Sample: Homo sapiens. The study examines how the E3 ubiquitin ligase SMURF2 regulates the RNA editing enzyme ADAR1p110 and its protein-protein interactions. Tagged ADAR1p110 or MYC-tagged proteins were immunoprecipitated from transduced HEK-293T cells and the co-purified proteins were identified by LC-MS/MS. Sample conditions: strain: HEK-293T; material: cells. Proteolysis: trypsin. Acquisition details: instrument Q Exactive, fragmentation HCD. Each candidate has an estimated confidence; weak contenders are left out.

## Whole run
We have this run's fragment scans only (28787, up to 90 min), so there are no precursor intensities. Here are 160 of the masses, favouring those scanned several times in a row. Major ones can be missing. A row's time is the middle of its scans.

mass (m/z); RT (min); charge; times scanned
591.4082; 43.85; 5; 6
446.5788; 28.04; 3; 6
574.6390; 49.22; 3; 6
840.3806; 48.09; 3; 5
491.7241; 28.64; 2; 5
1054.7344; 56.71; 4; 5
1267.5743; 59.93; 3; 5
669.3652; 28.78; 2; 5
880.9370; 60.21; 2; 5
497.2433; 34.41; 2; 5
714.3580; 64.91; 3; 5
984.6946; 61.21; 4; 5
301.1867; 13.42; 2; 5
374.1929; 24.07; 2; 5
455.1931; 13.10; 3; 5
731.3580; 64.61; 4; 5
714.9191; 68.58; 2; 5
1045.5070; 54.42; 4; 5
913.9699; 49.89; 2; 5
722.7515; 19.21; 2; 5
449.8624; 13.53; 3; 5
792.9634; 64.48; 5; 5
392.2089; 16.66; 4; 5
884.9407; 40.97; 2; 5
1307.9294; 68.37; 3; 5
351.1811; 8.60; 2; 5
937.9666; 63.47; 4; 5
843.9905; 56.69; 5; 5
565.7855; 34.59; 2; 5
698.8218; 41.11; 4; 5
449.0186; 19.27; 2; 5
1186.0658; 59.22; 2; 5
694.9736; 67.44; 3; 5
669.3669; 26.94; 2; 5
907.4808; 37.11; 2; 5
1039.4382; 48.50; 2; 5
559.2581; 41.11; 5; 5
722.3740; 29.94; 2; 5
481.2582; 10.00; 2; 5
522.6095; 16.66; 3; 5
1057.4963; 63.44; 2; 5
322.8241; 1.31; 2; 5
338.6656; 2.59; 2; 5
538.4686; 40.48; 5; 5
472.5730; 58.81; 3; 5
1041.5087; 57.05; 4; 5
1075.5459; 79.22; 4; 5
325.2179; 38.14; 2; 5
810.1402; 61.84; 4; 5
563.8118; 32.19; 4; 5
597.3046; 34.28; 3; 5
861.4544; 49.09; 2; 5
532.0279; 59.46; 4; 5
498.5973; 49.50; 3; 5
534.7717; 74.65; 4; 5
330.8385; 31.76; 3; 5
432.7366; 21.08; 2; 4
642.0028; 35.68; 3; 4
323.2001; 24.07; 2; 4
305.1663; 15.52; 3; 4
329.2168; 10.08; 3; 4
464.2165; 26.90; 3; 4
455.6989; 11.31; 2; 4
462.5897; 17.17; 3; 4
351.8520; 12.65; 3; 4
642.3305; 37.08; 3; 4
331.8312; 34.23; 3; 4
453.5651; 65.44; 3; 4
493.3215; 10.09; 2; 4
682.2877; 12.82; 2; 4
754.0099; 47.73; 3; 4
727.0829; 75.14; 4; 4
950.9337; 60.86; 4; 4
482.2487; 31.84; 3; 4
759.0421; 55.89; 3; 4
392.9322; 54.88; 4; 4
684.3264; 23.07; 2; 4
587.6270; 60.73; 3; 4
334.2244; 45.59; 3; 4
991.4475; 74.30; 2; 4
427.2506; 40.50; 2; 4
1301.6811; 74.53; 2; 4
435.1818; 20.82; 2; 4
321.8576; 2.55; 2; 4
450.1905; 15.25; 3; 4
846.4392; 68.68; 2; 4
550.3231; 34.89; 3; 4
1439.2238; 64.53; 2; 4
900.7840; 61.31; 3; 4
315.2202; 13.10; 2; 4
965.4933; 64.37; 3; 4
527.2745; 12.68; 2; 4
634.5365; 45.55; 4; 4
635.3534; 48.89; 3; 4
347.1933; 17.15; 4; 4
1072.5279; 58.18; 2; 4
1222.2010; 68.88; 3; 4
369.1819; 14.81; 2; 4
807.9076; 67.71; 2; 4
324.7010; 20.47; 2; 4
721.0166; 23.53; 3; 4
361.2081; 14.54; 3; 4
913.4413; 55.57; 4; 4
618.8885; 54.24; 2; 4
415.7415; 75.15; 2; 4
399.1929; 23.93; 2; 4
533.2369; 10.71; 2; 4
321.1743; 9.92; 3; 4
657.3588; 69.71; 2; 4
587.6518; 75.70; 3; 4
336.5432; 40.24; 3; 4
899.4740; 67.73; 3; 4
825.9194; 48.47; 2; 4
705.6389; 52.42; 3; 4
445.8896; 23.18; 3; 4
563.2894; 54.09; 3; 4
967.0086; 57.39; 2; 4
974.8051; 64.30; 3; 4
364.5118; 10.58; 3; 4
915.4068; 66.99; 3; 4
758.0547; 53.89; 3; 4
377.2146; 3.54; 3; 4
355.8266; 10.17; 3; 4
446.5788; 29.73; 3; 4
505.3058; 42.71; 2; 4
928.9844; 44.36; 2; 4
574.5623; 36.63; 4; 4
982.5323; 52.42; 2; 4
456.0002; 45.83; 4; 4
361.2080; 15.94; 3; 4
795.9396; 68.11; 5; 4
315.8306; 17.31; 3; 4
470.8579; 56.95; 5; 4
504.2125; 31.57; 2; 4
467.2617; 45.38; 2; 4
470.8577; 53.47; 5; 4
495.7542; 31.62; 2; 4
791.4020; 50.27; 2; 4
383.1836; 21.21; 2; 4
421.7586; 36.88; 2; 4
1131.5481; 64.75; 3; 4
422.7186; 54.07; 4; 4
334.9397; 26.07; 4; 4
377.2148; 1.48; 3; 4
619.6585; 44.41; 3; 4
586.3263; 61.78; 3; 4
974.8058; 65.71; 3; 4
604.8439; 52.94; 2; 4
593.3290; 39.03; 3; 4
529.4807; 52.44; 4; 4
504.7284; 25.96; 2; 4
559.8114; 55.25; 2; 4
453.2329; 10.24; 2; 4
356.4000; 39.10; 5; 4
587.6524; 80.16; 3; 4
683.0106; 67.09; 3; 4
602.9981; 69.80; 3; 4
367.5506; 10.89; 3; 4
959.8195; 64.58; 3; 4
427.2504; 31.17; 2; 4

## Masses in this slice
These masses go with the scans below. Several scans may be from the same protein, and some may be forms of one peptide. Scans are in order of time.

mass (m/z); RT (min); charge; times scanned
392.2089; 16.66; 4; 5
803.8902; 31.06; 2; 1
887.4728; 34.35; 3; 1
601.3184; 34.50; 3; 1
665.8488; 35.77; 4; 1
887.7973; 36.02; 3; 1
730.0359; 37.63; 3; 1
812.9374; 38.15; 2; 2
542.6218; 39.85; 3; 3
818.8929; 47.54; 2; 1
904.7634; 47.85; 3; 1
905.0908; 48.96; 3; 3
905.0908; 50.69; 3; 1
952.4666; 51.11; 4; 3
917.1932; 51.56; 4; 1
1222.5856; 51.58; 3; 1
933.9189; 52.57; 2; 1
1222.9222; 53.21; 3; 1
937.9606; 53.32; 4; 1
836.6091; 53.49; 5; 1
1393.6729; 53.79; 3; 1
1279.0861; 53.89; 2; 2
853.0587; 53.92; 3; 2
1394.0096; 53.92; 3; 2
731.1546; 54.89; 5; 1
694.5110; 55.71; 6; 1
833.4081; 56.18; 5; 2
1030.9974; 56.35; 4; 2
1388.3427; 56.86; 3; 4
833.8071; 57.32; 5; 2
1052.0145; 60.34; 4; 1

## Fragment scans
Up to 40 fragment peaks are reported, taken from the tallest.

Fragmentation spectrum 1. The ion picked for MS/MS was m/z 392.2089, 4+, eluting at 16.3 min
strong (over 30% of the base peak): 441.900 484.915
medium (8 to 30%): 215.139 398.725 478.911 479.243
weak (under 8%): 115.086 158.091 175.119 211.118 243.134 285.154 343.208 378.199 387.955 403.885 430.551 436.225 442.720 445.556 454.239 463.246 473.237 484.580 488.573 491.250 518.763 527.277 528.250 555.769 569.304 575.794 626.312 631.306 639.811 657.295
Candidates, best first:
1) LENRQEARPEPAR (0.99)
Annotated peaks:
m/z 158.09: y1-17
m/z 175.12: y1
m/z 215.14: a2
m/z 243.13: b2
m/z 285.15: y5^2
m/z 343.21: y3
m/z 387.96: precursor-17^4
m/z 398.73: y7^2
m/z 403.89: y10^3
m/z 441.90: y11^3
m/z 454.24: y4-18
m/z 463.25: y8^2
m/z 484.92: y12^3
m/z 518.76: y9-17^2
m/z 527.28: y9^2
m/z 528.25: internal ENRQ
m/z 569.30: y5

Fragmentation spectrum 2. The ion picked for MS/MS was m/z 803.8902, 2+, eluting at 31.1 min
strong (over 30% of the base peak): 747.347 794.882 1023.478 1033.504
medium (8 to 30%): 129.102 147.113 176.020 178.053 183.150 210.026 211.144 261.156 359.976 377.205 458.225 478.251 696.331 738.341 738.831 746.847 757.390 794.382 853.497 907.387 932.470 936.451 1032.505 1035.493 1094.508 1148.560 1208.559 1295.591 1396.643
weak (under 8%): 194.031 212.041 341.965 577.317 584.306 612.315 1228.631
Candidates, best first:
1) IPTSNASNNMVTTEK (0.99)
Annotated peaks:
m/z 129.10: y1-18
m/z 147.11: y1
m/z 183.15: a2
m/z 211.14: b2
m/z 377.21: y3
m/z 478.25: y4
m/z 577.32: y5
m/z 584.31: b6
m/z 738.34: y14-18^2
m/z 738.83: y14-17^2
m/z 747.35: y14^2
m/z 794.88: precursor-18^2
m/z 936.45: y8
m/z 1023.48: y9
m/z 1094.51: y10
m/z 1208.56: y11
m/z 1295.59: y12
m/z 1396.64: y13

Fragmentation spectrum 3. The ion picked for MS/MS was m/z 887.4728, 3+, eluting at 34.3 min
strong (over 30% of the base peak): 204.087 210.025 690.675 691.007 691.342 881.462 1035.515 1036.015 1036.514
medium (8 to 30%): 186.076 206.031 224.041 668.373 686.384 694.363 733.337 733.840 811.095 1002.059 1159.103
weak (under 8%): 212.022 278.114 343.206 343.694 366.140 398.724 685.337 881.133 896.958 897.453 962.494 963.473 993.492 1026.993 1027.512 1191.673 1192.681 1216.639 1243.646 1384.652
Candidates, best first:
1) VENGQEPVIKLENRQEARPEPAR at M+1 (0.30)
2) VEN(deam)GQEPVIKLENRQEARPEPAR (0.15)
Annotated peaks for the leading candidate:
m/z 343.21: y3
m/z 398.72: y7^2
m/z 811.10: y21^3
m/z 881.13: precursor-18^3
m/z 881.46: precursor-17^3
m/z 1002.06: y17^2
m/z 1035.52: y9-18
m/z 1036.51: y9-17
m/z 1159.10: b20^2

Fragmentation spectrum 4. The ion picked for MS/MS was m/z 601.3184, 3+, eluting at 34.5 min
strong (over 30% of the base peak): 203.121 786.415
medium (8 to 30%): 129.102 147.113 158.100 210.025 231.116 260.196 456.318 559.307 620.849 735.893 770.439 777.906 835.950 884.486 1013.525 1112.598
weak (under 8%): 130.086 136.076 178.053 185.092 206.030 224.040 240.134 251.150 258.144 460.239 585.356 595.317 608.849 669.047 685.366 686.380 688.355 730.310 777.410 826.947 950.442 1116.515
Candidates, best first:
1) MVTTEKVENGQEPVIK (0.99)
Annotated peaks:
m/z 129.10: y1-18
m/z 130.09: y1-17
m/z 147.11: y1
m/z 203.12: a2
m/z 231.12: b2
m/z 240.13: internal EK-18
m/z 258.14: internal EK
m/z 260.20: y2
m/z 456.32: y4
m/z 460.24: internal TTEK
m/z 585.36: y5
m/z 595.32: precursor-18^3
m/z 620.85: y11^2
m/z 685.37: y12^2
m/z 735.89: y13^2
m/z 770.44: y7
m/z 777.41: y14-18^2
m/z 777.91: y14-17^2
m/z 786.42: y14^2
m/z 826.95: y15-18^2
m/z 835.95: y15^2
m/z 884.49: y8
m/z 1013.53: y9
m/z 1112.60: y10

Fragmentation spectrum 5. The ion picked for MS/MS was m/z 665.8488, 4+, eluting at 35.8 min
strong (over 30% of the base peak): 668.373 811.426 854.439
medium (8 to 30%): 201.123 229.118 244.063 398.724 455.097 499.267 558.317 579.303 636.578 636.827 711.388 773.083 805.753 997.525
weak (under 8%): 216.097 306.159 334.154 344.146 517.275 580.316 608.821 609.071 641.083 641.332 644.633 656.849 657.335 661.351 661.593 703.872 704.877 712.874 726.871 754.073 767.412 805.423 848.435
Candidates, best first:
1) VEN(deam)GQEPVIKLENRQEARPEPAR (0.80)
Annotated peaks:
m/z 201.12: a2
m/z 229.12: b2
m/z 344.15: b3
m/z 398.72: y7^2
m/z 579.30: b15^3
m/z 608.82: y21^4
m/z 609.07: y21^4 isotope
m/z 641.08: y22^4
m/z 641.33: y22^4 isotope
m/z 661.35: precursor-18^4
m/z 661.59: precursor-17^4
m/z 668.37: y17^3
m/z 711.39: y18^3
m/z 726.87: y12^2
m/z 754.07: y19^3
m/z 773.08: y20^3
m/z 805.75: b21^3
m/z 811.43: y21^3
m/z 854.44: y22^3

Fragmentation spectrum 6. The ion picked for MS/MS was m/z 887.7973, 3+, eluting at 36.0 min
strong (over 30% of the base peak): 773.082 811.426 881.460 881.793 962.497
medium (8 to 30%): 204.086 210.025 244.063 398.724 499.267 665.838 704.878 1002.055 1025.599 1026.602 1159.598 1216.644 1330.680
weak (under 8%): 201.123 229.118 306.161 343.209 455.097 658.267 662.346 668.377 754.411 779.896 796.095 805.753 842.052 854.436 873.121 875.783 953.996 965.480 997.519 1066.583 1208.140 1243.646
Candidates, best first:
1) VEN(deam)GQEPVIKLENRQEARPEPAR at M+1 (0.80)
2) VENGQ(deam)EPVIKLENRQEARPEPAR at M+1 (0.05)
Annotated peaks for the leading candidate:
m/z 201.12: a2
m/z 229.12: b2
m/z 343.21: y3
m/z 398.72: y7^2
m/z 658.27: b6
m/z 662.35: y11^2
m/z 773.08: y20^3
m/z 811.43: y21^3
m/z 854.44: y22^3
m/z 881.46: precursor-18^3
m/z 881.79: precursor-17^3
m/z 1002.06: y17^2
m/z 1066.58: y18^2
m/z 1159.60: b20^2
m/z 1216.64: y21^2
m/z 1243.65: b22^2

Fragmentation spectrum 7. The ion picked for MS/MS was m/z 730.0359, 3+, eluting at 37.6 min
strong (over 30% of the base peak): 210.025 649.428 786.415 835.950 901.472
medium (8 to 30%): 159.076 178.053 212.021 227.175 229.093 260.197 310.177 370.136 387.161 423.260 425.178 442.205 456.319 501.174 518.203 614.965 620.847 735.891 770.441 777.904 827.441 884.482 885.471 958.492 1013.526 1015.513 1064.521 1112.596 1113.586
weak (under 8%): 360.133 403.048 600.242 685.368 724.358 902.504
Relative to scan 4, this peptide measures about 386.15 Da heavier. The peaks in common include scan 4's y8, y9, y10, y11^2, y12^2, y13^2, y14^2 and y15^2.
Candidates, best first:
1) ASNNMVTTEKVENGQEPVIK (0.99)
Annotated peaks:
m/z 159.08: b2
m/z 229.09: internal NN
m/z 260.20: y2
m/z 360.13: internal NNM
m/z 370.14: b4-17
m/z 387.16: b4
m/z 456.32: y4
m/z 501.17: b5-17
m/z 518.20: b5
m/z 600.24: b6-17
m/z 620.85: y11^2
m/z 685.37: y12^2
m/z 724.36: precursor-17^3
m/z 735.89: y13^2
m/z 770.44: y7
m/z 777.90: y14-17^2
m/z 786.42: y14^2
m/z 827.44: y15-17^2
m/z 835.95: y15^2
m/z 884.48: y8
m/z 901.47: y16^2
m/z 958.49: y17^2
m/z 1013.53: y9
m/z 1015.51: y18^2
m/z 1112.60: y10

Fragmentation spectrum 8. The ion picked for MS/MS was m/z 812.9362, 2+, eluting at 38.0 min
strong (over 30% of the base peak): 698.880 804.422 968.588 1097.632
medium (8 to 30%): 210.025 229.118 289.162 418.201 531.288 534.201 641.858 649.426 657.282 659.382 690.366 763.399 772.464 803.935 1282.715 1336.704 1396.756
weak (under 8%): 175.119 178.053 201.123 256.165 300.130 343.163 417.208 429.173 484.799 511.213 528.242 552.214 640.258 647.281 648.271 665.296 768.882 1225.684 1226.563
Candidates, best first:
1) VENGQEPVIKLENR (0.99)
Annotated peaks:
m/z 175.12: y1
m/z 201.12: a2
m/z 229.12: b2
m/z 289.16: y2
m/z 300.13: internal NGQ
m/z 343.16: b3
m/z 418.20: y3
m/z 429.17: internal ENGQ
m/z 484.80: y8^2
m/z 511.21: b5-17
m/z 528.24: b5
m/z 531.29: y4
m/z 640.26: b6-17
m/z 641.86: y11^2
m/z 657.28: b6
m/z 659.38: y5
m/z 690.37: y12-17^2
m/z 698.88: y12^2
m/z 763.40: y13^2
m/z 772.46: y6
m/z 803.94: precursor-18^2
m/z 804.42: precursor-17^2
m/z 968.59: y8
m/z 1097.63: y9
m/z 1225.68: y10
m/z 1282.72: y11
m/z 1336.70: b12
m/z 1396.76: y12

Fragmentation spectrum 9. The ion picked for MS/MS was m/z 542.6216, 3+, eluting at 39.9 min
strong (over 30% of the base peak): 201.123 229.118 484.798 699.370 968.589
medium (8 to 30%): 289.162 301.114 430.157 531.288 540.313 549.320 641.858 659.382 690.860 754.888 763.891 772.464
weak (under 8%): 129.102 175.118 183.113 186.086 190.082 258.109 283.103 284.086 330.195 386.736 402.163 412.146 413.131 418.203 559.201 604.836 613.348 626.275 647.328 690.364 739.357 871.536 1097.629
Against scan 8, this peptide measures about 0.99 Da heavier. The peaks in common include that scan's y3, y4, y5, y6, y8, y8^2, y9 and y11^2. Shifted by that mass, divided by the ion's charge: that scan's y12^2 to 699.37, y13^2 to 763.89.
Candidates, best first:
1) VEN(deam)GQEPVIKLENR (0.99)
Annotated peaks:
m/z 175.12: y1
m/z 186.09: internal GQ
m/z 201.12: a2
m/z 229.12: b2
m/z 258.11: internal QE
m/z 289.16: y2
m/z 301.11: internal N(deam)GQ
m/z 330.20: y5^2
m/z 386.74: y6^2
m/z 418.20: y3
m/z 430.16: internal EN(deam)GQ
m/z 484.80: y8^2
m/z 531.29: y4
m/z 540.31: y9-18^2
m/z 549.32: y9^2
m/z 613.35: y10^2
m/z 641.86: y11^2
m/z 659.38: y5
m/z 690.36: y12-18^2
m/z 690.86: y12-17^2
m/z 699.37: y12^2
m/z 754.89: y13-18^2
m/z 763.89: y13^2
m/z 772.46: y6
m/z 871.54: y7
m/z 968.59: y8
m/z 1097.63: y9

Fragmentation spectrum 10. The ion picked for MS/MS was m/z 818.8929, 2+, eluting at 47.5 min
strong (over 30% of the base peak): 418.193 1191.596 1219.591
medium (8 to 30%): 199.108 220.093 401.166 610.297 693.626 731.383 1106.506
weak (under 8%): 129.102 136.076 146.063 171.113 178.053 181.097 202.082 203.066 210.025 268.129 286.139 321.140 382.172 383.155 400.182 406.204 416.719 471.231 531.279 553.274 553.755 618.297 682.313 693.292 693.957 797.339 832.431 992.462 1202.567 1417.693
Candidates, best first:
1) RNAEFLTC(cam)NIPTSN (0.99)
Annotated peaks:
m/z 171.11: internal PT-28
m/z 181.10: internal PT-18
m/z 199.11: internal PT
m/z 202.08: y2-18
m/z 203.07: y2-17
m/z 220.09: y2
m/z 268.13: internal PTS-18
m/z 286.14: internal PTS
m/z 321.14: y3
m/z 400.18: y4-18
m/z 401.17: y4-17
m/z 416.72: b7^2
m/z 418.19: y4
m/z 471.23: b4
m/z 531.28: y5
m/z 553.76: b9^2
m/z 610.30: b10^2
m/z 618.30: b5
m/z 731.38: b6
m/z 832.43: b7
m/z 992.46: b8
m/z 1106.51: b9
m/z 1191.60: a10
m/z 1202.57: b10-17
m/z 1219.59: b10
m/z 1417.69: b12

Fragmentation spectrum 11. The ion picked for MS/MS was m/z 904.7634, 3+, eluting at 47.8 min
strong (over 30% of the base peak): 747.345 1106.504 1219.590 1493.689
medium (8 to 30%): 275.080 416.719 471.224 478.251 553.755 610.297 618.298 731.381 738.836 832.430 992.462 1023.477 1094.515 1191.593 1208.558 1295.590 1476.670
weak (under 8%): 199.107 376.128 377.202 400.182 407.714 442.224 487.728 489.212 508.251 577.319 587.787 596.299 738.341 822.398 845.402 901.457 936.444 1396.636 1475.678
Compared with scan 10, this peptide measures about 1075.50 Da heavier. The peaks in common include that scan's b6, b7, b7^2, b8, b9, b9^2, b10 and b10^2. Moved by the same mass: that scan's y2 to 1295.59 (y12 here), y3 to 1396.64 (y13 here), y4 to 1493.69 (y14 here).
Candidates, best first:
1) RNAEFLTC(cam)NIPTSNASNNMVTTEK (0.99)
Annotated peaks:
m/z 199.11: internal PT
m/z 275.08: internal C(cam)N
m/z 376.13: internal TC(cam)N
m/z 377.20: y3
m/z 400.18: internal PTSN
m/z 407.71: b7-18^2
m/z 416.72: b7^2
m/z 478.25: y4
m/z 487.73: b8-18^2
m/z 489.21: internal LTC(cam)N
m/z 553.76: b9^2
m/z 577.32: y5
m/z 610.30: b10^2
m/z 618.30: b5
m/z 731.38: b6
m/z 738.34: y14-18^2
m/z 738.84: y14-17^2
m/z 747.35: y14^2
m/z 822.40: y7
m/z 832.43: b7
m/z 845.40: b15^2
m/z 936.44: y8
m/z 992.46: b8
m/z 1023.48: y9
m/z 1094.52: y10
m/z 1106.50: b9
m/z 1191.59: a10
m/z 1208.56: y11
m/z 1219.59: b10
m/z 1295.59: y12
m/z 1396.64: y13
m/z 1475.68: y14-18
m/z 1476.67: y14-17
m/z 1493.69: y14

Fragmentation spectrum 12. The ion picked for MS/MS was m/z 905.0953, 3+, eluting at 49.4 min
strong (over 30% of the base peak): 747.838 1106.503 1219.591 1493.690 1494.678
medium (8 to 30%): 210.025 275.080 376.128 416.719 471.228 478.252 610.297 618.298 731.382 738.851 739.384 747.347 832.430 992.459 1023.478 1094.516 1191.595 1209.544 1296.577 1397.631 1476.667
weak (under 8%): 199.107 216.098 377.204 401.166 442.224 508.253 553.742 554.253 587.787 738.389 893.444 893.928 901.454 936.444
Compared with scan 11, this peptide measures about 1.00 Da heavier. Shared peaks include scan 11's b9, b10, b10^2, y3, y4, y8, y9 and y10. Moved by the same mass, divided by the ion's charge: that scan's y11 to 1209.54, y12 to 1296.58, y13 to 1397.63, y14 to 1494.68, y14^2 to 747.84.
Candidates, best first:
1) RNAEFLTC(cam)NIPTSN(deam)ASNNMVTTEK (0.98)
Annotated peaks:
m/z 199.11: internal PT
m/z 275.08: internal C(cam)N
m/z 376.13: internal TC(cam)N
m/z 377.20: y3
m/z 401.17: internal PTSN(deam)
m/z 416.72: b7^2
m/z 471.23: b4
m/z 478.25: y4
m/z 610.30: b10^2
m/z 618.30: b5
m/z 731.38: b6
m/z 747.84: y14^2
m/z 832.43: b7
m/z 936.44: y8
m/z 992.46: b8
m/z 1023.48: y9
m/z 1094.52: y10
m/z 1106.50: b9
m/z 1191.60: a10
m/z 1209.54: y11
m/z 1219.59: b10
m/z 1296.58: y12
m/z 1397.63: y13
m/z 1476.67: y14-18
m/z 1494.68: y14

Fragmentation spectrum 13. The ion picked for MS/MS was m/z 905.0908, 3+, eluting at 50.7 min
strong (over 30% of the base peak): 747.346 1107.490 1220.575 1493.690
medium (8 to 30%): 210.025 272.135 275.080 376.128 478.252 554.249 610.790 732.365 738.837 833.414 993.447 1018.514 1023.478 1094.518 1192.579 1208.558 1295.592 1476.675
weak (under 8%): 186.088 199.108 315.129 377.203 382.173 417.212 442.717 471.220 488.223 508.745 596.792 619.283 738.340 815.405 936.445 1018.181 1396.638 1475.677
Same precursor as scan 12. A modification may sit on another residue here, which would move the fragments between the two sites. Shared peaks include that scan's y3, y4, y8, y9 and y10.
Candidates, best first:
1) RN(deam)AEFLTC(cam)NIPTSNASNNMVTTEK (0.98)
Annotated peaks:
m/z 186.09: internal NA
m/z 199.11: internal PT
m/z 272.14: b2
m/z 275.08: internal C(cam)N
m/z 376.13: internal TC(cam)N
m/z 377.20: y3
m/z 417.21: b7^2
m/z 471.22: internal PTSNA
m/z 478.25: y4
m/z 488.22: b8-18^2
m/z 554.25: b9^2
m/z 610.79: b10^2
m/z 619.28: b5
m/z 732.37: b6
m/z 738.34: y14-18^2
m/z 738.84: y14-17^2
m/z 747.35: y14^2
m/z 815.41: b7-18
m/z 833.41: b7
m/z 936.45: y8
m/z 993.45: b8
m/z 1023.48: y9
m/z 1094.52: y10
m/z 1107.49: b9
m/z 1192.58: a10
m/z 1208.56: y11
m/z 1220.58: b10
m/z 1295.59: y12
m/z 1396.64: y13
m/z 1475.68: y14-18
m/z 1476.68: y14-17
m/z 1493.69: y14

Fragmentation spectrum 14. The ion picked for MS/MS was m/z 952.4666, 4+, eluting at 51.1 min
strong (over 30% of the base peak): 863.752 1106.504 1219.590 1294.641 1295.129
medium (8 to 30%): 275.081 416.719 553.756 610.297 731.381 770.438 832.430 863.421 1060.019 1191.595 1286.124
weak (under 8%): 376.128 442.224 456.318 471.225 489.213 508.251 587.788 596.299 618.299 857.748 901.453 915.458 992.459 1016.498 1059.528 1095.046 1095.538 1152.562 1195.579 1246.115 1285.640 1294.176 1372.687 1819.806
Relative to scan 12, this peptide measures about 1093.57 Da heavier. The peaks in common include that scan's b5, b6, b7, b7^2, b8, b9, b10 and b10^2.
Candidates, best first:
1) RNAEFLTC(cam)NIPTSNASNNMVTTEKVEN(deam)GQEPVIK (0.55)
2) RNAEFLTC(cam)NIPTSNASN(deam)NMVTTEKVENGQEPVIK (0.10)
3) RNAEFLTC(cam)NIPTSNASNN(deam)MVTTEKVENGQEPVIK (0.10)
Annotated peaks for the leading candidate:
m/z 275.08: internal C(cam)N
m/z 376.13: internal TC(cam)N
m/z 416.72: b7^2
m/z 456.32: y4
m/z 489.21: internal LTC(cam)N
m/z 553.76: b9^2
m/z 610.30: b10^2
m/z 618.30: b5
m/z 731.38: b6
m/z 770.44: y7
m/z 832.43: b7
m/z 863.42: y24^3
m/z 863.75: y24^3 isotope
m/z 992.46: b8
m/z 1059.53: y19^2
m/z 1095.05: y20^2
m/z 1095.54: y20^2 isotope
m/z 1106.50: b9
m/z 1191.60: a10
m/z 1195.58: y22^2
m/z 1219.59: b10
m/z 1286.12: y24-17^2

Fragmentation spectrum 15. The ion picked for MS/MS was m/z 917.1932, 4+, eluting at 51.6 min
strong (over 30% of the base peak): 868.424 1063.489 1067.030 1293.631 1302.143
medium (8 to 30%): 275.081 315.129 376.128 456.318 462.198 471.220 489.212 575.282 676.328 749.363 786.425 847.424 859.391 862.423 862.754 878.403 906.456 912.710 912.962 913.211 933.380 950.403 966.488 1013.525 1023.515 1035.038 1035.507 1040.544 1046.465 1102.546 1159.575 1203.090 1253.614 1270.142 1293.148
Against scan 7, the neutral mass is about 1477.66 Da heavier. Recurring here: scan 7's y4, y9 and y14^2.
Candidates, best first:
1) NAEFLTC(cam)NIPTSNASNNM(ox)VTTEKVENGQEPVIK (0.99)
Annotated peaks:
m/z 275.08: internal C(cam)N
m/z 315.13: b3
m/z 376.13: internal TC(cam)N
m/z 456.32: y4
m/z 462.20: b4
m/z 471.22: internal PTSNA
m/z 489.21: internal LTC(cam)N
m/z 575.28: b5
m/z 676.33: b6
m/z 786.43: y14^2
m/z 868.42: y24^3
m/z 933.38: b8-17
m/z 950.40: b8
m/z 966.49: y17^2
m/z 1013.53: y9
m/z 1023.52: y18^2
m/z 1046.47: b9-17
m/z 1063.49: b9
m/z 1067.03: y19^2
m/z 1102.55: y20^2
m/z 1159.58: y21^2
m/z 1203.09: y22^2
m/z 1253.61: y23^2
m/z 1270.14: y24-64^2
m/z 1293.63: y24-17^2
m/z 1302.14: y24^2

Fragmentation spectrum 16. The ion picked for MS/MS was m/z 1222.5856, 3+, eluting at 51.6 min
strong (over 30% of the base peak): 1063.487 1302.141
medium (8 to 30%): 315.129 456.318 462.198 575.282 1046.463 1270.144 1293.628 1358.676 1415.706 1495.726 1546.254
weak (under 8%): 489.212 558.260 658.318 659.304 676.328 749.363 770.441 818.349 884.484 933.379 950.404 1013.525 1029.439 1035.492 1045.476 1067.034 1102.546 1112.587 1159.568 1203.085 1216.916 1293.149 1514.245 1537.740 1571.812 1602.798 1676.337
The same neutral mass as scan 15, at another charge and at about the same time. Shared peaks include that scan's b9, y4, y9, y19^2, y20^2, y21^2, y22^2 and y24^2.
Candidates, best first:
1) NAEFLTC(cam)NIPTSNASNNM(ox)VTTEKVENGQEPVIK (0.99)
Annotated peaks:
m/z 315.13: b3
m/z 456.32: y4
m/z 462.20: b4
m/z 489.21: internal LTC(cam)N
m/z 558.26: b5-17
m/z 575.28: b5
m/z 658.32: b6-18
m/z 659.30: b6-17
m/z 676.33: b6
m/z 770.44: y7
m/z 818.35: b7-18
m/z 884.48: y8
m/z 933.38: b8-17
m/z 950.40: b8
m/z 1013.53: y9
m/z 1035.49: a9
m/z 1045.48: b9-18
m/z 1046.46: b9-17
m/z 1063.49: b9
m/z 1067.03: y19^2
m/z 1102.55: y20^2
m/z 1112.59: y10
m/z 1159.57: y21^2
m/z 1203.09: y22^2
m/z 1216.92: precursor-17^3
m/z 1270.14: y24-64^2
m/z 1293.63: y24-17^2
m/z 1302.14: y24^2
m/z 1358.68: y25^2
m/z 1415.71: y26^2
m/z 1495.73: y27^2

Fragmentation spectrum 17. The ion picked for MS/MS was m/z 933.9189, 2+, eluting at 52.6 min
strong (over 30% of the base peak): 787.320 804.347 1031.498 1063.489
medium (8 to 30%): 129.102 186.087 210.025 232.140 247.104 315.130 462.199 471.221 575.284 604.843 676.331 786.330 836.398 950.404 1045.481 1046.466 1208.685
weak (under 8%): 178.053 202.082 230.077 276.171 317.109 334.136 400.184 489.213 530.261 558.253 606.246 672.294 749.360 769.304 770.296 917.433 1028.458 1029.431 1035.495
Against scan 16, the neutral mass is about 1798.91 Da lighter. The peaks in common include scan 16's b3, b4, b5, b6, b8 and b9.
Candidates, best first:
1) NAEFLTC(cam)NIPTSNASNN (0.99)
Annotated peaks:
m/z 186.09: b2
m/z 202.08: internal SN
m/z 230.08: y2-17
m/z 247.10: y2
m/z 315.13: b3
m/z 317.11: y3-17
m/z 334.14: y3
m/z 400.18: internal PTSN
m/z 462.20: b4
m/z 471.22: internal PTSNA
m/z 489.21: internal LTC(cam)N
m/z 558.25: b5-17
m/z 575.28: b5
m/z 606.25: y6
m/z 676.33: b6
m/z 787.32: y8-17
m/z 804.35: y8
m/z 917.43: y9
m/z 950.40: b8
m/z 1035.50: a9
m/z 1045.48: b9-18
m/z 1046.47: b9-17
m/z 1063.49: b9

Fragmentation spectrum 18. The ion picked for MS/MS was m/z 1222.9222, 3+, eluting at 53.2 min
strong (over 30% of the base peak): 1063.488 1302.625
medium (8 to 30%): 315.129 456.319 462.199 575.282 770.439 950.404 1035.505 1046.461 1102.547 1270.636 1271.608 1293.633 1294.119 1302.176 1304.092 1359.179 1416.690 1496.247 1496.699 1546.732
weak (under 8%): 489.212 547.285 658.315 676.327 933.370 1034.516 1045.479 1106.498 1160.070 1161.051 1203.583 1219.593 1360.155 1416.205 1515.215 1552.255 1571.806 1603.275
Compared with scan 15, the neutral mass is about 1.00 Da heavier. Recurring here: that scan's b3, b4, b5, b6, b8, b9, y4 and y20^2. Shifted by that mass, divided by the ion's charge: scan 15's y21^2 to 1160.07, y22^2 to 1203.58, y24^2 to 1302.63.
Candidates, best first:
1) NAEFLTC(cam)NIPTSN(deam)ASNNM(ox)VTTEKVENGQEPVIK (0.65)
2) NAEFLTC(cam)NIPTSNASNNM(ox)VTTEKVEN(deam)GQEPVIK (0.10)
3) NAEFLTC(cam)NIPTSNASNN(deam)M(ox)VTTEKVENGQEPVIK (0.05)
4) NAEFLTC(cam)NIPTSNASN(deam)NM(ox)VTTEKVENGQEPVIK (0.05)
Annotated peaks for the leading candidate:
m/z 315.13: b3
m/z 456.32: y4
m/z 462.20: b4
m/z 489.21: internal LTC(cam)N
m/z 547.29: a5
m/z 575.28: b5
m/z 658.32: b6-18
m/z 676.33: b6
m/z 770.44: y7
m/z 933.37: b8-17
m/z 950.40: b8
m/z 1045.48: b9-18
m/z 1046.46: b9-17
m/z 1063.49: b9
m/z 1102.55: y20^2
m/z 1160.07: y21^2
m/z 1203.58: y22^2
m/z 1270.64: y24-64^2
m/z 1293.63: y24-18^2
m/z 1294.12: y24-17^2
m/z 1302.63: y24^2
m/z 1359.18: y25^2
m/z 1416.21: y26^2
m/z 1546.73: y28^2
m/z 1603.28: y29^2

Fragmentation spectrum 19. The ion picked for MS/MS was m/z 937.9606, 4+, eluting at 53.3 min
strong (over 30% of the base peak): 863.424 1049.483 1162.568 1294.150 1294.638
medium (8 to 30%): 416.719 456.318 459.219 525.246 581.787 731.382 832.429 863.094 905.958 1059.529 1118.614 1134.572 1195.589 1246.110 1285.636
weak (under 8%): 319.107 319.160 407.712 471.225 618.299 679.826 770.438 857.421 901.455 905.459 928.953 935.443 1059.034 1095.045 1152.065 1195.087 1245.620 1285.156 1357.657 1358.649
Against scan 11, this peptide measures about 1036.54 Da heavier. Shared peaks include scan 11's b5, b6, b7 and b7^2.
Candidates, best first:
1) RNAEFLTCNIPTSNASNNMVTTEKVENGQEPVIK (0.90)
Annotated peaks:
m/z 319.11: internal TCN
m/z 407.71: b7-18^2
m/z 416.72: b7^2
m/z 456.32: y4
m/z 459.22: b8-18^2
m/z 525.25: b9^2
m/z 581.79: b10^2
m/z 618.30: b5
m/z 731.38: b6
m/z 770.44: y7
m/z 832.43: b7
m/z 863.09: y24^3
m/z 863.42: y24^3 isotope
m/z 935.44: b8
m/z 1049.48: b9
m/z 1059.03: y19^2
m/z 1059.53: y19^2 isotope
m/z 1134.57: a10
m/z 1162.57: b10
m/z 1195.09: y22^2
m/z 1195.59: y22^2 isotope
m/z 1245.62: y23^2
m/z 1285.64: y24-17^2

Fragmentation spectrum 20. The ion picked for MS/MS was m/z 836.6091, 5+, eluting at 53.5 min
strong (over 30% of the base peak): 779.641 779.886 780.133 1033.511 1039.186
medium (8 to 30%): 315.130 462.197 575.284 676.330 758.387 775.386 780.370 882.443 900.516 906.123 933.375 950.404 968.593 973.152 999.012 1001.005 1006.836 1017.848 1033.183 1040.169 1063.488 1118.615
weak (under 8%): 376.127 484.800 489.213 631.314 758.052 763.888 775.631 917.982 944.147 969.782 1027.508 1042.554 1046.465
Candidates, best first:
1) NAEFLTC(cam)NIPTSNASNNM(ox)VTTEKVENGQEPVIKLENR at M+1 (0.65)
2) NAEFLTC(cam)NIPTSNASNN(deam)M(ox)VTTEKVENGQEPVIKLENR (0.05)
3) NAEFLTC(cam)NIPTSN(deam)ASNNM(ox)VTTEKVENGQEPVIKLENR (0.05)
4) NAEFLTC(cam)NIPTSNASN(deam)NM(ox)VTTEKVENGQEPVIKLENR (0.05)
Annotated peaks for the leading candidate:
m/z 315.13: b3
m/z 376.13: internal TC(cam)N
m/z 462.20: b4
m/z 484.80: y8^2
m/z 489.21: internal LTC(cam)N
m/z 575.28: b5
m/z 676.33: b6
m/z 882.44: y23^3
m/z 906.12: y24^3
m/z 933.38: b8-17
m/z 944.15: y25^3
m/z 950.40: b8
m/z 968.59: y8
m/z 973.15: y26^3
m/z 1006.84: y27^3
m/z 1039.19: y28^3
m/z 1042.55: y18^2
m/z 1046.47: b9-17
m/z 1063.49: b9

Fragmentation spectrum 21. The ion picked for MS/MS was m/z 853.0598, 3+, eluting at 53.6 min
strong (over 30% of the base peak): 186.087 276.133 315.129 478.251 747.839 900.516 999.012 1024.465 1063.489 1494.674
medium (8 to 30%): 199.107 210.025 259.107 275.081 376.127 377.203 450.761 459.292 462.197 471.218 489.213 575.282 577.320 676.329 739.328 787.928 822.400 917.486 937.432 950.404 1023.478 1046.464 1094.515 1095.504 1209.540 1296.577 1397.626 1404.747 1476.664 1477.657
Against scan 12, this peptide measures about 156.11 Da lighter. Recurring here: scan 12's y3, y4, y11, y12, y13, y14 and y14^2. Moved by the same mass: that scan's b4 to 315.13 (b3 here), b5 to 462.20 (b4 here), b6 to 575.28 (b5 here), b7 to 676.33 (b6 here), b9 to 950.40 (b8 here).
Candidates, best first:
1) NAEFLTC(cam)NIPTSNASN(deam)NMVTTEK (0.90)
Annotated peaks:
m/z 186.09: b2
m/z 199.11: internal PT
m/z 275.08: internal C(cam)N
m/z 315.13: b3
m/z 376.13: internal TC(cam)N
m/z 377.20: y3
m/z 462.20: b4
m/z 471.22: internal PTSNA
m/z 478.25: y4
m/z 489.21: internal LTC(cam)N
m/z 575.28: b5
m/z 577.32: y5
m/z 676.33: b6
m/z 739.33: y14-17^2
m/z 747.84: y14^2
m/z 822.40: y7
m/z 937.43: y8
m/z 950.40: b8
m/z 1024.47: y9
m/z 1046.46: b9-17
m/z 1063.49: b9
m/z 1095.50: y10
m/z 1209.54: y11
m/z 1296.58: y12
m/z 1397.63: y13
m/z 1476.66: y14-18
m/z 1477.66: y14-17
m/z 1494.67: y14

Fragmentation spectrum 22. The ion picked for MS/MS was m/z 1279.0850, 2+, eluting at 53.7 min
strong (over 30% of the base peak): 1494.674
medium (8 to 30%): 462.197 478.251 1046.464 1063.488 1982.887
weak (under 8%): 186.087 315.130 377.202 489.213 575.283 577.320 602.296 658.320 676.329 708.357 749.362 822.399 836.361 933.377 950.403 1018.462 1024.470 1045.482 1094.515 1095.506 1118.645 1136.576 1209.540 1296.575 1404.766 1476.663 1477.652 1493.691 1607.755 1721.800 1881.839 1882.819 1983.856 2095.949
Same neutral mass as scan 21, at another charge and at about the same time. Shared peaks include scan 21's y4, y5, y7, y9, y10, y11, y12 and y14.
Candidates, best first:
1) NAEFLTC(cam)NIPTSNASN(deam)NMVTTEK (0.75)
2) NAEFLTC(cam)NIPTSN(deam)ASNNMVTTEK (0.20)
3) NAEFLTC(cam)NIPTSNASNN(deam)MVTTEK (0.05)
Annotated peaks for the leading candidate:
m/z 186.09: b2
m/z 315.13: b3
m/z 377.20: y3
m/z 462.20: b4
m/z 478.25: y4
m/z 489.21: internal LTC(cam)N
m/z 575.28: b5
m/z 577.32: y5
m/z 658.32: b6-18
m/z 676.33: b6
m/z 708.36: y6
m/z 822.40: y7
m/z 836.36: b7
m/z 933.38: b8-17
m/z 950.40: b8
m/z 1024.47: y9
m/z 1045.48: b9-18
m/z 1046.46: b9-17
m/z 1063.49: b9
m/z 1095.51: y10
m/z 1209.54: y11
m/z 1296.58: y12
m/z 1476.66: y14-18
m/z 1477.65: y14-17
m/z 1494.67: y14
m/z 1607.76: y15
m/z 1721.80: y16
m/z 1881.84: y17
m/z 1982.89: y18
m/z 2095.95: y19

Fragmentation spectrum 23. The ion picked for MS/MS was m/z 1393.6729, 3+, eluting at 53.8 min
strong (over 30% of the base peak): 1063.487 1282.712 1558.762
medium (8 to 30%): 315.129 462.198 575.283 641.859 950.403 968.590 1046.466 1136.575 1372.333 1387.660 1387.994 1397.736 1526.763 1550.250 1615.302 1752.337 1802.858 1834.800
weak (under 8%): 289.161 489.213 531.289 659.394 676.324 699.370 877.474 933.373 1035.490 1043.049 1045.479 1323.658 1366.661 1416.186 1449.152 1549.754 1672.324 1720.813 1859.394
Against scan 15, the neutral mass is about 513.25 Da heavier. The peaks in common include scan 15's b3, b4, b5, b6, b8 and b9. Shifted by that mass, divided by the ion's charge: scan 15's y14^2 to 1043.05 (y18^2 here), y19^2 to 1323.66 (y23^2 here), y21^2 to 1416.19 (y25^2 here), y24^2 to 1558.76 (y28^2 here).
Candidates, best first:
1) NAEFLTC(cam)NIPTSNASNNM(ox)VTTEKVEN(deam)GQEPVIKLENR (0.98)
Annotated peaks:
m/z 289.16: y2
m/z 315.13: b3
m/z 462.20: b4
m/z 489.21: internal LTC(cam)N
m/z 531.29: y4
m/z 575.28: b5
m/z 641.86: y11^2
m/z 676.32: b6
m/z 699.37: y12^2
m/z 877.47: y15^2
m/z 933.37: b8-17
m/z 950.40: b8
m/z 968.59: y8
m/z 1035.49: a9
m/z 1043.05: y18^2
m/z 1045.48: b9-18
m/z 1046.47: b9-17
m/z 1063.49: b9
m/z 1282.71: y11
m/z 1323.66: y23^2
m/z 1372.33: precursor-64^3
m/z 1387.66: precursor-18^3
m/z 1387.99: precursor-17^3
m/z 1397.74: y12
m/z 1416.19: y25^2
m/z 1449.15: b26^2
m/z 1526.76: y28-64^2
m/z 1549.75: y28-18^2
m/z 1550.25: y28-17^2
m/z 1558.76: y28^2
m/z 1615.30: y29^2
m/z 1672.32: y30^2
m/z 1752.34: y31^2
m/z 1802.86: y32^2
m/z 1859.39: y33^2

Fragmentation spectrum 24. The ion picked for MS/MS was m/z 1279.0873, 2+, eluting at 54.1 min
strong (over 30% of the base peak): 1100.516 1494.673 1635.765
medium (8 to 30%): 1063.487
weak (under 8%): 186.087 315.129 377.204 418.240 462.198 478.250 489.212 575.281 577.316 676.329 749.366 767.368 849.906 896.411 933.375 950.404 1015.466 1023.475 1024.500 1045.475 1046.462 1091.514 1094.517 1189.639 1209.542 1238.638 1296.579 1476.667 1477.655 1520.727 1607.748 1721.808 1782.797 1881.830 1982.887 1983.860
The same neutral mass as scan 21, in a different charge state. A modification may sit on another residue here, which would move the fragments between the two sites. Shared peaks include that scan's b8, b9, y3, y4, y5, y11, y12 and y14.
Candidates, best first:
1) NAEFLTC(cam)NIPTSN(deam)ASNNMVTTEK (0.99)
Annotated peaks:
m/z 186.09: b2
m/z 315.13: b3
m/z 377.20: y3
m/z 462.20: b4
m/z 478.25: y4
m/z 489.21: internal LTC(cam)N
m/z 575.28: b5
m/z 577.32: y5
m/z 676.33: b6
m/z 933.38: b8-17
m/z 950.40: b8
m/z 1023.48: y9
m/z 1045.48: b9-18
m/z 1046.46: b9-17
m/z 1063.49: b9
m/z 1094.52: y10
m/z 1209.54: y11
m/z 1296.58: y12
m/z 1476.67: y14-18
m/z 1477.66: y14-17
m/z 1494.67: y14
m/z 1607.75: y15
m/z 1721.81: y16
m/z 1881.83: y17
m/z 1982.89: y18

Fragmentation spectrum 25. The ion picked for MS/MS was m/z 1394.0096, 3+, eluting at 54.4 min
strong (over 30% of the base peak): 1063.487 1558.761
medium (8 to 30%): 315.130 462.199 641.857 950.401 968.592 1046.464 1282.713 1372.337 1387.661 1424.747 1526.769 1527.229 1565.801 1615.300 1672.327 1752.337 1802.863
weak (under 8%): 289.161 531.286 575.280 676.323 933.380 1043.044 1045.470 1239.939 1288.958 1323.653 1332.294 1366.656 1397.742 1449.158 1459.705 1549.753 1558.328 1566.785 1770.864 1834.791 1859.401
Candidates, best first:
1) NAEFLTC(cam)NIPTSNASNNM(ox)VTTEKVEN(deam)GQEPVIKLENR at M+1 (0.90)
Annotated peaks:
m/z 289.16: y2
m/z 315.13: b3
m/z 462.20: b4
m/z 531.29: y4
m/z 575.28: b5
m/z 641.86: y11^2
m/z 676.32: b6
m/z 933.38: b8-17
m/z 950.40: b8
m/z 968.59: y8
m/z 1043.04: y18^2
m/z 1045.47: b9-18
m/z 1046.46: b9-17
m/z 1063.49: b9
m/z 1282.71: y11
m/z 1288.96: y34^3
m/z 1323.65: y23^2
m/z 1372.34: precursor-64^3
m/z 1387.66: precursor-18^3
m/z 1397.74: y12
m/z 1449.16: b26^2
m/z 1459.71: y26^2
m/z 1526.77: y13
m/z 1549.75: y28-18^2
m/z 1558.76: y28^2
m/z 1615.30: y29^2
m/z 1672.33: y30^2
m/z 1752.34: y31^2
m/z 1770.86: y32-64^2
m/z 1802.86: y32^2
m/z 1859.40: y33^2

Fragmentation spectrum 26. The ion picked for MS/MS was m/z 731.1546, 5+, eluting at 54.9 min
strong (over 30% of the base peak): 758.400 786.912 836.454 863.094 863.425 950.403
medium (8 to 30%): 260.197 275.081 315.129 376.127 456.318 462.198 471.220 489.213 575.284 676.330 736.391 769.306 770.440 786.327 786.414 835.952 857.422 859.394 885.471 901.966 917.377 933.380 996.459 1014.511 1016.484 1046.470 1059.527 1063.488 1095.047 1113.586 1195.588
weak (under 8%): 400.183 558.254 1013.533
Candidates, best first:
1) NAEFLTC(cam)NIPTSNASNNMVTTEKVEN(deam)GQEPVIK at M+1 (0.90)
Annotated peaks:
m/z 260.20: y2
m/z 275.08: internal C(cam)N
m/z 315.13: b3
m/z 376.13: internal TC(cam)N
m/z 400.18: internal PTSN
m/z 456.32: y4
m/z 462.20: b4
m/z 471.22: internal PTSNA
m/z 489.21: internal LTC(cam)N
m/z 558.25: b5-17
m/z 575.28: b5
m/z 676.33: b6
m/z 736.39: y13^2
m/z 770.44: y7
m/z 786.91: y14^2
m/z 836.45: y15^2
m/z 863.43: y24^3
m/z 885.47: y8
m/z 901.97: y16^2
m/z 933.38: b8-17
m/z 950.40: b8
m/z 1014.51: y9
m/z 1046.47: b9-17
m/z 1059.53: y19^2
m/z 1063.49: b9
m/z 1095.05: y20^2
m/z 1113.59: y10
m/z 1195.59: y22^2

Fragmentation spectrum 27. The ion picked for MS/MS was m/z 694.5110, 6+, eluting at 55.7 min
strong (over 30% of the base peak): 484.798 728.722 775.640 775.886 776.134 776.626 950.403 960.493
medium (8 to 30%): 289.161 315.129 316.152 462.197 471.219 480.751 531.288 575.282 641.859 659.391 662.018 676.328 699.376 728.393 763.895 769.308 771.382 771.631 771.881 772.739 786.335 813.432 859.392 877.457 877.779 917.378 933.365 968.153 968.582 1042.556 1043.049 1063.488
Compared with scan 17, the neutral mass is about 2295.20 Da heavier. The peaks in common include scan 17's b3, b4, b5, b6, b8 and b9.
Candidates, best first:
1) NAEFLTC(cam)NIPTSNASNNMVTTEKVENGQEPVIKLENR (0.90)
Annotated peaks:
m/z 289.16: y2
m/z 315.13: b3
m/z 462.20: b4
m/z 471.22: internal PTSNA
m/z 484.80: y8^2
m/z 531.29: y4
m/z 575.28: b5
m/z 641.86: y11^2
m/z 676.33: b6
m/z 728.39: y19^3
m/z 728.72: y19^3 isotope
m/z 950.40: b8
m/z 968.58: y8
m/z 1042.56: y18^2
m/z 1043.05: y18^2 isotope
m/z 1063.49: b9

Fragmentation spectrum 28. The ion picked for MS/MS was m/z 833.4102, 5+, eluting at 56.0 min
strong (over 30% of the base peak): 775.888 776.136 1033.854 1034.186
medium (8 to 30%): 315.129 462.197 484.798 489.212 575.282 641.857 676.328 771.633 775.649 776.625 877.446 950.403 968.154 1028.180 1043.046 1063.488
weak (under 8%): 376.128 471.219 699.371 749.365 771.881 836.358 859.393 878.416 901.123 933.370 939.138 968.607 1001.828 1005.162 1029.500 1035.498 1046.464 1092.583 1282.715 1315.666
Against scan 27, the neutral mass is about 0.99 Da heavier. Recurring here: that scan's b3, b4, b5, b6, b8, b9, y8^2 and y11^2. Shifted by that mass, divided by the ion's charge: scan 27's y18^2 to 1043.05.
Candidates, best first:
1) NAEFLTC(cam)NIPTSNASNNMVTTEKVEN(deam)GQEPVIKLENR (0.90)
Annotated peaks:
m/z 315.13: b3
m/z 376.13: internal TC(cam)N
m/z 462.20: b4
m/z 471.22: internal PTSNA
m/z 484.80: y8^2
m/z 489.21: internal LTC(cam)N
m/z 575.28: b5
m/z 641.86: y11^2
m/z 676.33: b6
m/z 699.37: y12^2
m/z 836.36: b7
m/z 877.45: y23^3
m/z 901.12: y24^3
m/z 933.37: b8-17
m/z 939.14: y25^3
m/z 950.40: b8
m/z 968.15: y26^3
m/z 968.61: y8
m/z 1001.83: y27^3
m/z 1034.19: y28^3
m/z 1035.50: a9
m/z 1043.05: y18^2
m/z 1046.46: b9-17
m/z 1063.49: b9
m/z 1092.58: y19^2
m/z 1282.72: y11
m/z 1315.67: y23^2

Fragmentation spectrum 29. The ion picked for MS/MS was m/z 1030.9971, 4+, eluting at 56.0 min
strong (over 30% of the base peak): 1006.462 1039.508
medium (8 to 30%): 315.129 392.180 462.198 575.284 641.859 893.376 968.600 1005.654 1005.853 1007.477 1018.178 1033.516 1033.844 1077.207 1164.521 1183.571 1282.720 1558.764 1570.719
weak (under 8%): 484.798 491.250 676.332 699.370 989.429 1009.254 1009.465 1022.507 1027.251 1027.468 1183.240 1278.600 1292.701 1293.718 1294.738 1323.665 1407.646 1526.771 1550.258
Compared with scan 27, the neutral mass is about 41.06 Da lighter. The peaks in common include scan 27's b3, b4, b5, b6, y8, y8^2 and y11^2.
Candidates, best first:
1) NAEFLTCNIPTSNASNNM(ox)VTTEKVENGQEPVIKLENR (0.55)
Annotated peaks:
m/z 315.13: b3
m/z 462.20: b4
m/z 484.80: y8^2
m/z 491.25: internal EFLT
m/z 575.28: b5
m/z 641.86: y11^2
m/z 676.33: b6
m/z 893.38: b8
m/z 968.60: y8
m/z 989.43: b9-17
m/z 1006.46: b9
m/z 1282.72: y11

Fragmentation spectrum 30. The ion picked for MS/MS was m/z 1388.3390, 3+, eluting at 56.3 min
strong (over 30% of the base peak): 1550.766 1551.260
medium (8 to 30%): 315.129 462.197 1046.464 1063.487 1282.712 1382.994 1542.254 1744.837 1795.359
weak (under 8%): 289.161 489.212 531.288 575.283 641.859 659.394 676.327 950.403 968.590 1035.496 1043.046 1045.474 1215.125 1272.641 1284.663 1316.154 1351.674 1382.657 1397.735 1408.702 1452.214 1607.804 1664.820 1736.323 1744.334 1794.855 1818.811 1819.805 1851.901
The same neutral mass as scan 28, at another charge and at about the same time. The peaks in common include that scan's b5, b6, b8, b9, y8, y11, y11^2 and y18^2.
Candidates, best first:
1) NAEFLTC(cam)NIPTSNASNNMVTTEKVEN(deam)GQEPVIKLENR (0.90)
Annotated peaks:
m/z 289.16: y2
m/z 315.13: b3
m/z 462.20: b4
m/z 489.21: internal LTC(cam)N
m/z 531.29: y4
m/z 575.28: b5
m/z 641.86: y11^2
m/z 676.33: b6
m/z 950.40: b8
m/z 968.59: y8
m/z 1035.50: a9
m/z 1043.05: y18^2
m/z 1045.47: b9-18
m/z 1046.46: b9-17
m/z 1063.49: b9
m/z 1215.13: y21^2
m/z 1282.71: y11
m/z 1382.66: precursor-17^3
m/z 1382.99: precursor-17^3 isotope
m/z 1397.74: y12
m/z 1542.25: y28-17^2
m/z 1550.77: y28^2
m/z 1551.26: y28^2 isotope
m/z 1744.33: y31^2
m/z 1744.84: y31^2 isotope
m/z 1794.86: y32^2

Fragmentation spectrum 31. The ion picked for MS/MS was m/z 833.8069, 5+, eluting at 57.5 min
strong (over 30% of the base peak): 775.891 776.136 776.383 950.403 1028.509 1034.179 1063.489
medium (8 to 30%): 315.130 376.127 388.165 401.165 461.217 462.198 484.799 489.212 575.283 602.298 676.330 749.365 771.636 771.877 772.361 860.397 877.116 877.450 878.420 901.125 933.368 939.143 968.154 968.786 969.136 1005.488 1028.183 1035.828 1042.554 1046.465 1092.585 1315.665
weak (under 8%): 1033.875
Candidates, best first:
1) NAEFLTC(cam)NIPTSNASNNMVTTEKVEN(deam)GQEPVIKLENR at M+2 (0.30)
2) NAEFLTC(cam)NIPTSNASN(deam)NMVTTEKVENGQEPVIKLENR at M+2 (0.25)
3) NAEFLTC(cam)NIPTSNASNN(deam)MVTTEKVENGQEPVIKLENR at M+2 (0.25)
4) NAEFLTC(cam)NIPTSN(deam)ASNNMVTTEKVENGQEPVIKLENR at M+2 (0.05)
Annotated peaks for the leading candidate:
m/z 315.13: b3
m/z 376.13: internal TC(cam)N
m/z 388.17: internal C(cam)NI
m/z 401.17: internal VEN(deam)G
m/z 462.20: b4
m/z 484.80: y8^2
m/z 489.21: internal LTC(cam)N
m/z 575.28: b5
m/z 676.33: b6
m/z 877.45: y23^3
m/z 901.13: y24^3
m/z 933.37: b8-17
m/z 939.14: y25^3
m/z 950.40: b8
m/z 968.15: y26^3
m/z 1034.18: y28^3
m/z 1046.47: b9-17
m/z 1063.49: b9
m/z 1092.59: y19^2
m/z 1315.67: y23^2

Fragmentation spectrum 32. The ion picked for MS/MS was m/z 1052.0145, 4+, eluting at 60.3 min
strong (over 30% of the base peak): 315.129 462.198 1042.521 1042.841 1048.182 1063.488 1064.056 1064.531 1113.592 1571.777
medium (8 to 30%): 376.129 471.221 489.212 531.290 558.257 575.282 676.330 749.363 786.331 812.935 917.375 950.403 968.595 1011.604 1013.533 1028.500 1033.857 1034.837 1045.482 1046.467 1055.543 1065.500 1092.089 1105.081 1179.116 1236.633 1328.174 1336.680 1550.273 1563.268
Candidates, best first:
1) NAEFLTC(cam)NIPTSNASNNMVTTEK(carb)VENGQEPVIKLENR (0.35)
Annotated peaks:
m/z 315.13: b3
m/z 376.13: internal TC(cam)N
m/z 462.20: b4
m/z 471.22: internal PTSNA
m/z 489.21: internal LTC(cam)N
m/z 531.29: y4
m/z 558.26: b5-17
m/z 575.28: b5
m/z 676.33: b6
m/z 812.94: y14^2
m/z 950.40: b8
m/z 968.60: y8
m/z 1013.53: y17^2
m/z 1045.48: b9-18
m/z 1046.47: b9-17
m/z 1048.18: y28^3
m/z 1055.54: y18-17^2
m/z 1063.49: b9
m/z 1064.06: y18^2
m/z 1105.08: y19-17^2
m/z 1113.59: y19^2
m/z 1179.12: y20^2
m/z 1336.68: y23^2
m/z 1563.27: y28-17^2
m/z 1571.78: y28^2

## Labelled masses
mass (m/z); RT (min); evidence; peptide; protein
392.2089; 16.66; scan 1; LENRQEARPEPAR; ADAR
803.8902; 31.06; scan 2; IPTSNASNNMVTTEK; ADAR
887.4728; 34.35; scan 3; VENGQEPVIKLENRQEARPEPAR at M+1 (only a guess); ADAR, if the peptide is right
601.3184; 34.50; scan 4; MVTTEKVENGQEPVIK; ADAR
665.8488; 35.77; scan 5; VEN(deam)GQEPVIKLENRQEARPEPAR (uncertain); ADAR, if the peptide is right
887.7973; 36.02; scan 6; VEN(deam)GQEPVIKLENRQEARPEPAR at M+1 (uncertain); ADAR
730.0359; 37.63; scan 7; ASNNMVTTEKVENGQEPVIK; ADAR
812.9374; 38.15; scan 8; VENGQEPVIKLENR; ADAR
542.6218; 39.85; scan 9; VEN(deam)GQEPVIKLENR; ADAR
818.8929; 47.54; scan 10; RNAEFLTC(cam)NIPTSN; ADAR
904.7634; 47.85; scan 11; RNAEFLTC(cam)NIPTSNASNNMVTTEK; ADAR
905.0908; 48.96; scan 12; RNAEFLTC(cam)NIPTSN(deam)ASNNMVTTEK; ADAR
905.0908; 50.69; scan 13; RN(deam)AEFLTC(cam)NIPTSNASNNMVTTEK; ADAR
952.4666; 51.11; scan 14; RNAEFLTC(cam)NIPTSNASNNMVTTEKVEN(deam)GQEPVIK (uncertain); ADAR, if the peptide is right
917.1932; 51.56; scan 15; NAEFLTC(cam)NIPTSNASNNM(ox)VTTEKVENGQEPVIK; ADAR
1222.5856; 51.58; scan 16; NAEFLTC(cam)NIPTSNASNNM(ox)VTTEKVENGQEPVIK; ADAR
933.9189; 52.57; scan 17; NAEFLTC(cam)NIPTSNASNN; ADAR
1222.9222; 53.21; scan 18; NAEFLTC(cam)NIPTSN(deam)ASNNM(ox)VTTEKVENGQEPVIK (site uncertain); ADAR
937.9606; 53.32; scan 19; RNAEFLTCNIPTSNASNNMVTTEKVENGQEPVIK; ADAR
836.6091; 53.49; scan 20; NAEFLTC(cam)NIPTSNASNNM(ox)VTTEKVENGQEPVIKLENR at M+1 (uncertain); ADAR, if the peptide is right
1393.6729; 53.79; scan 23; NAEFLTC(cam)NIPTSNASNNM(ox)VTTEKVEN(deam)GQEPVIKLENR; ADAR
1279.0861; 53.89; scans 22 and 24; NAEFLTC(cam)NIPTSN(deam)ASNNMVTTEK; ADAR
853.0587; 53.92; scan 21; NAEFLTC(cam)NIPTSNASN(deam)NMVTTEK; ADAR
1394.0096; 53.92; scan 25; NAEFLTC(cam)NIPTSNASNNM(ox)VTTEKVEN(deam)GQEPVIKLENR at M+1; ADAR
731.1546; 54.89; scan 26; NAEFLTC(cam)NIPTSNASNNMVTTEKVEN(deam)GQEPVIK at M+1; ADAR
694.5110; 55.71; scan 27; NAEFLTC(cam)NIPTSNASNNMVTTEKVENGQEPVIKLENR; ADAR
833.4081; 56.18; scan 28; NAEFLTC(cam)NIPTSNASNNMVTTEKVEN(deam)GQEPVIKLENR; ADAR
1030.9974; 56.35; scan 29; NAEFLTCNIPTSNASNNM(ox)VTTEKVENGQEPVIKLENR (uncertain); ADAR, if the peptide is right
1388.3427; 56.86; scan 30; NAEFLTC(cam)NIPTSNASNNMVTTEKVEN(deam)GQEPVIKLENR; ADAR
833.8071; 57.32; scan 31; NAEFLTC(cam)NIPTSNASNNMVTTEKVEN(deam)GQEPVIKLENR at M+2 (uncertain); ADAR
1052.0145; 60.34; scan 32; NAEFLTC(cam)NIPTSNASNNMVTTEK(carb)VENGQEPVIKLENR (only a guess); ADAR, if the peptide is right

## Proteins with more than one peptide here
- Scans 1, 2, 4, 6, 7, 8, 9, 10, 11, 12, 13, 15, 16, 17, 18, 19, 21, 22, 23, 24, 25, 26, 27, 28, 30 and 31: 13 peptides of Double-stranded RNA-specific adenosine deaminase (ADAR, P55265). These scans cover residues 385-431 of its 1226 residues. Scans 3, 5, 14, 20, 29 and 32 may belong here too.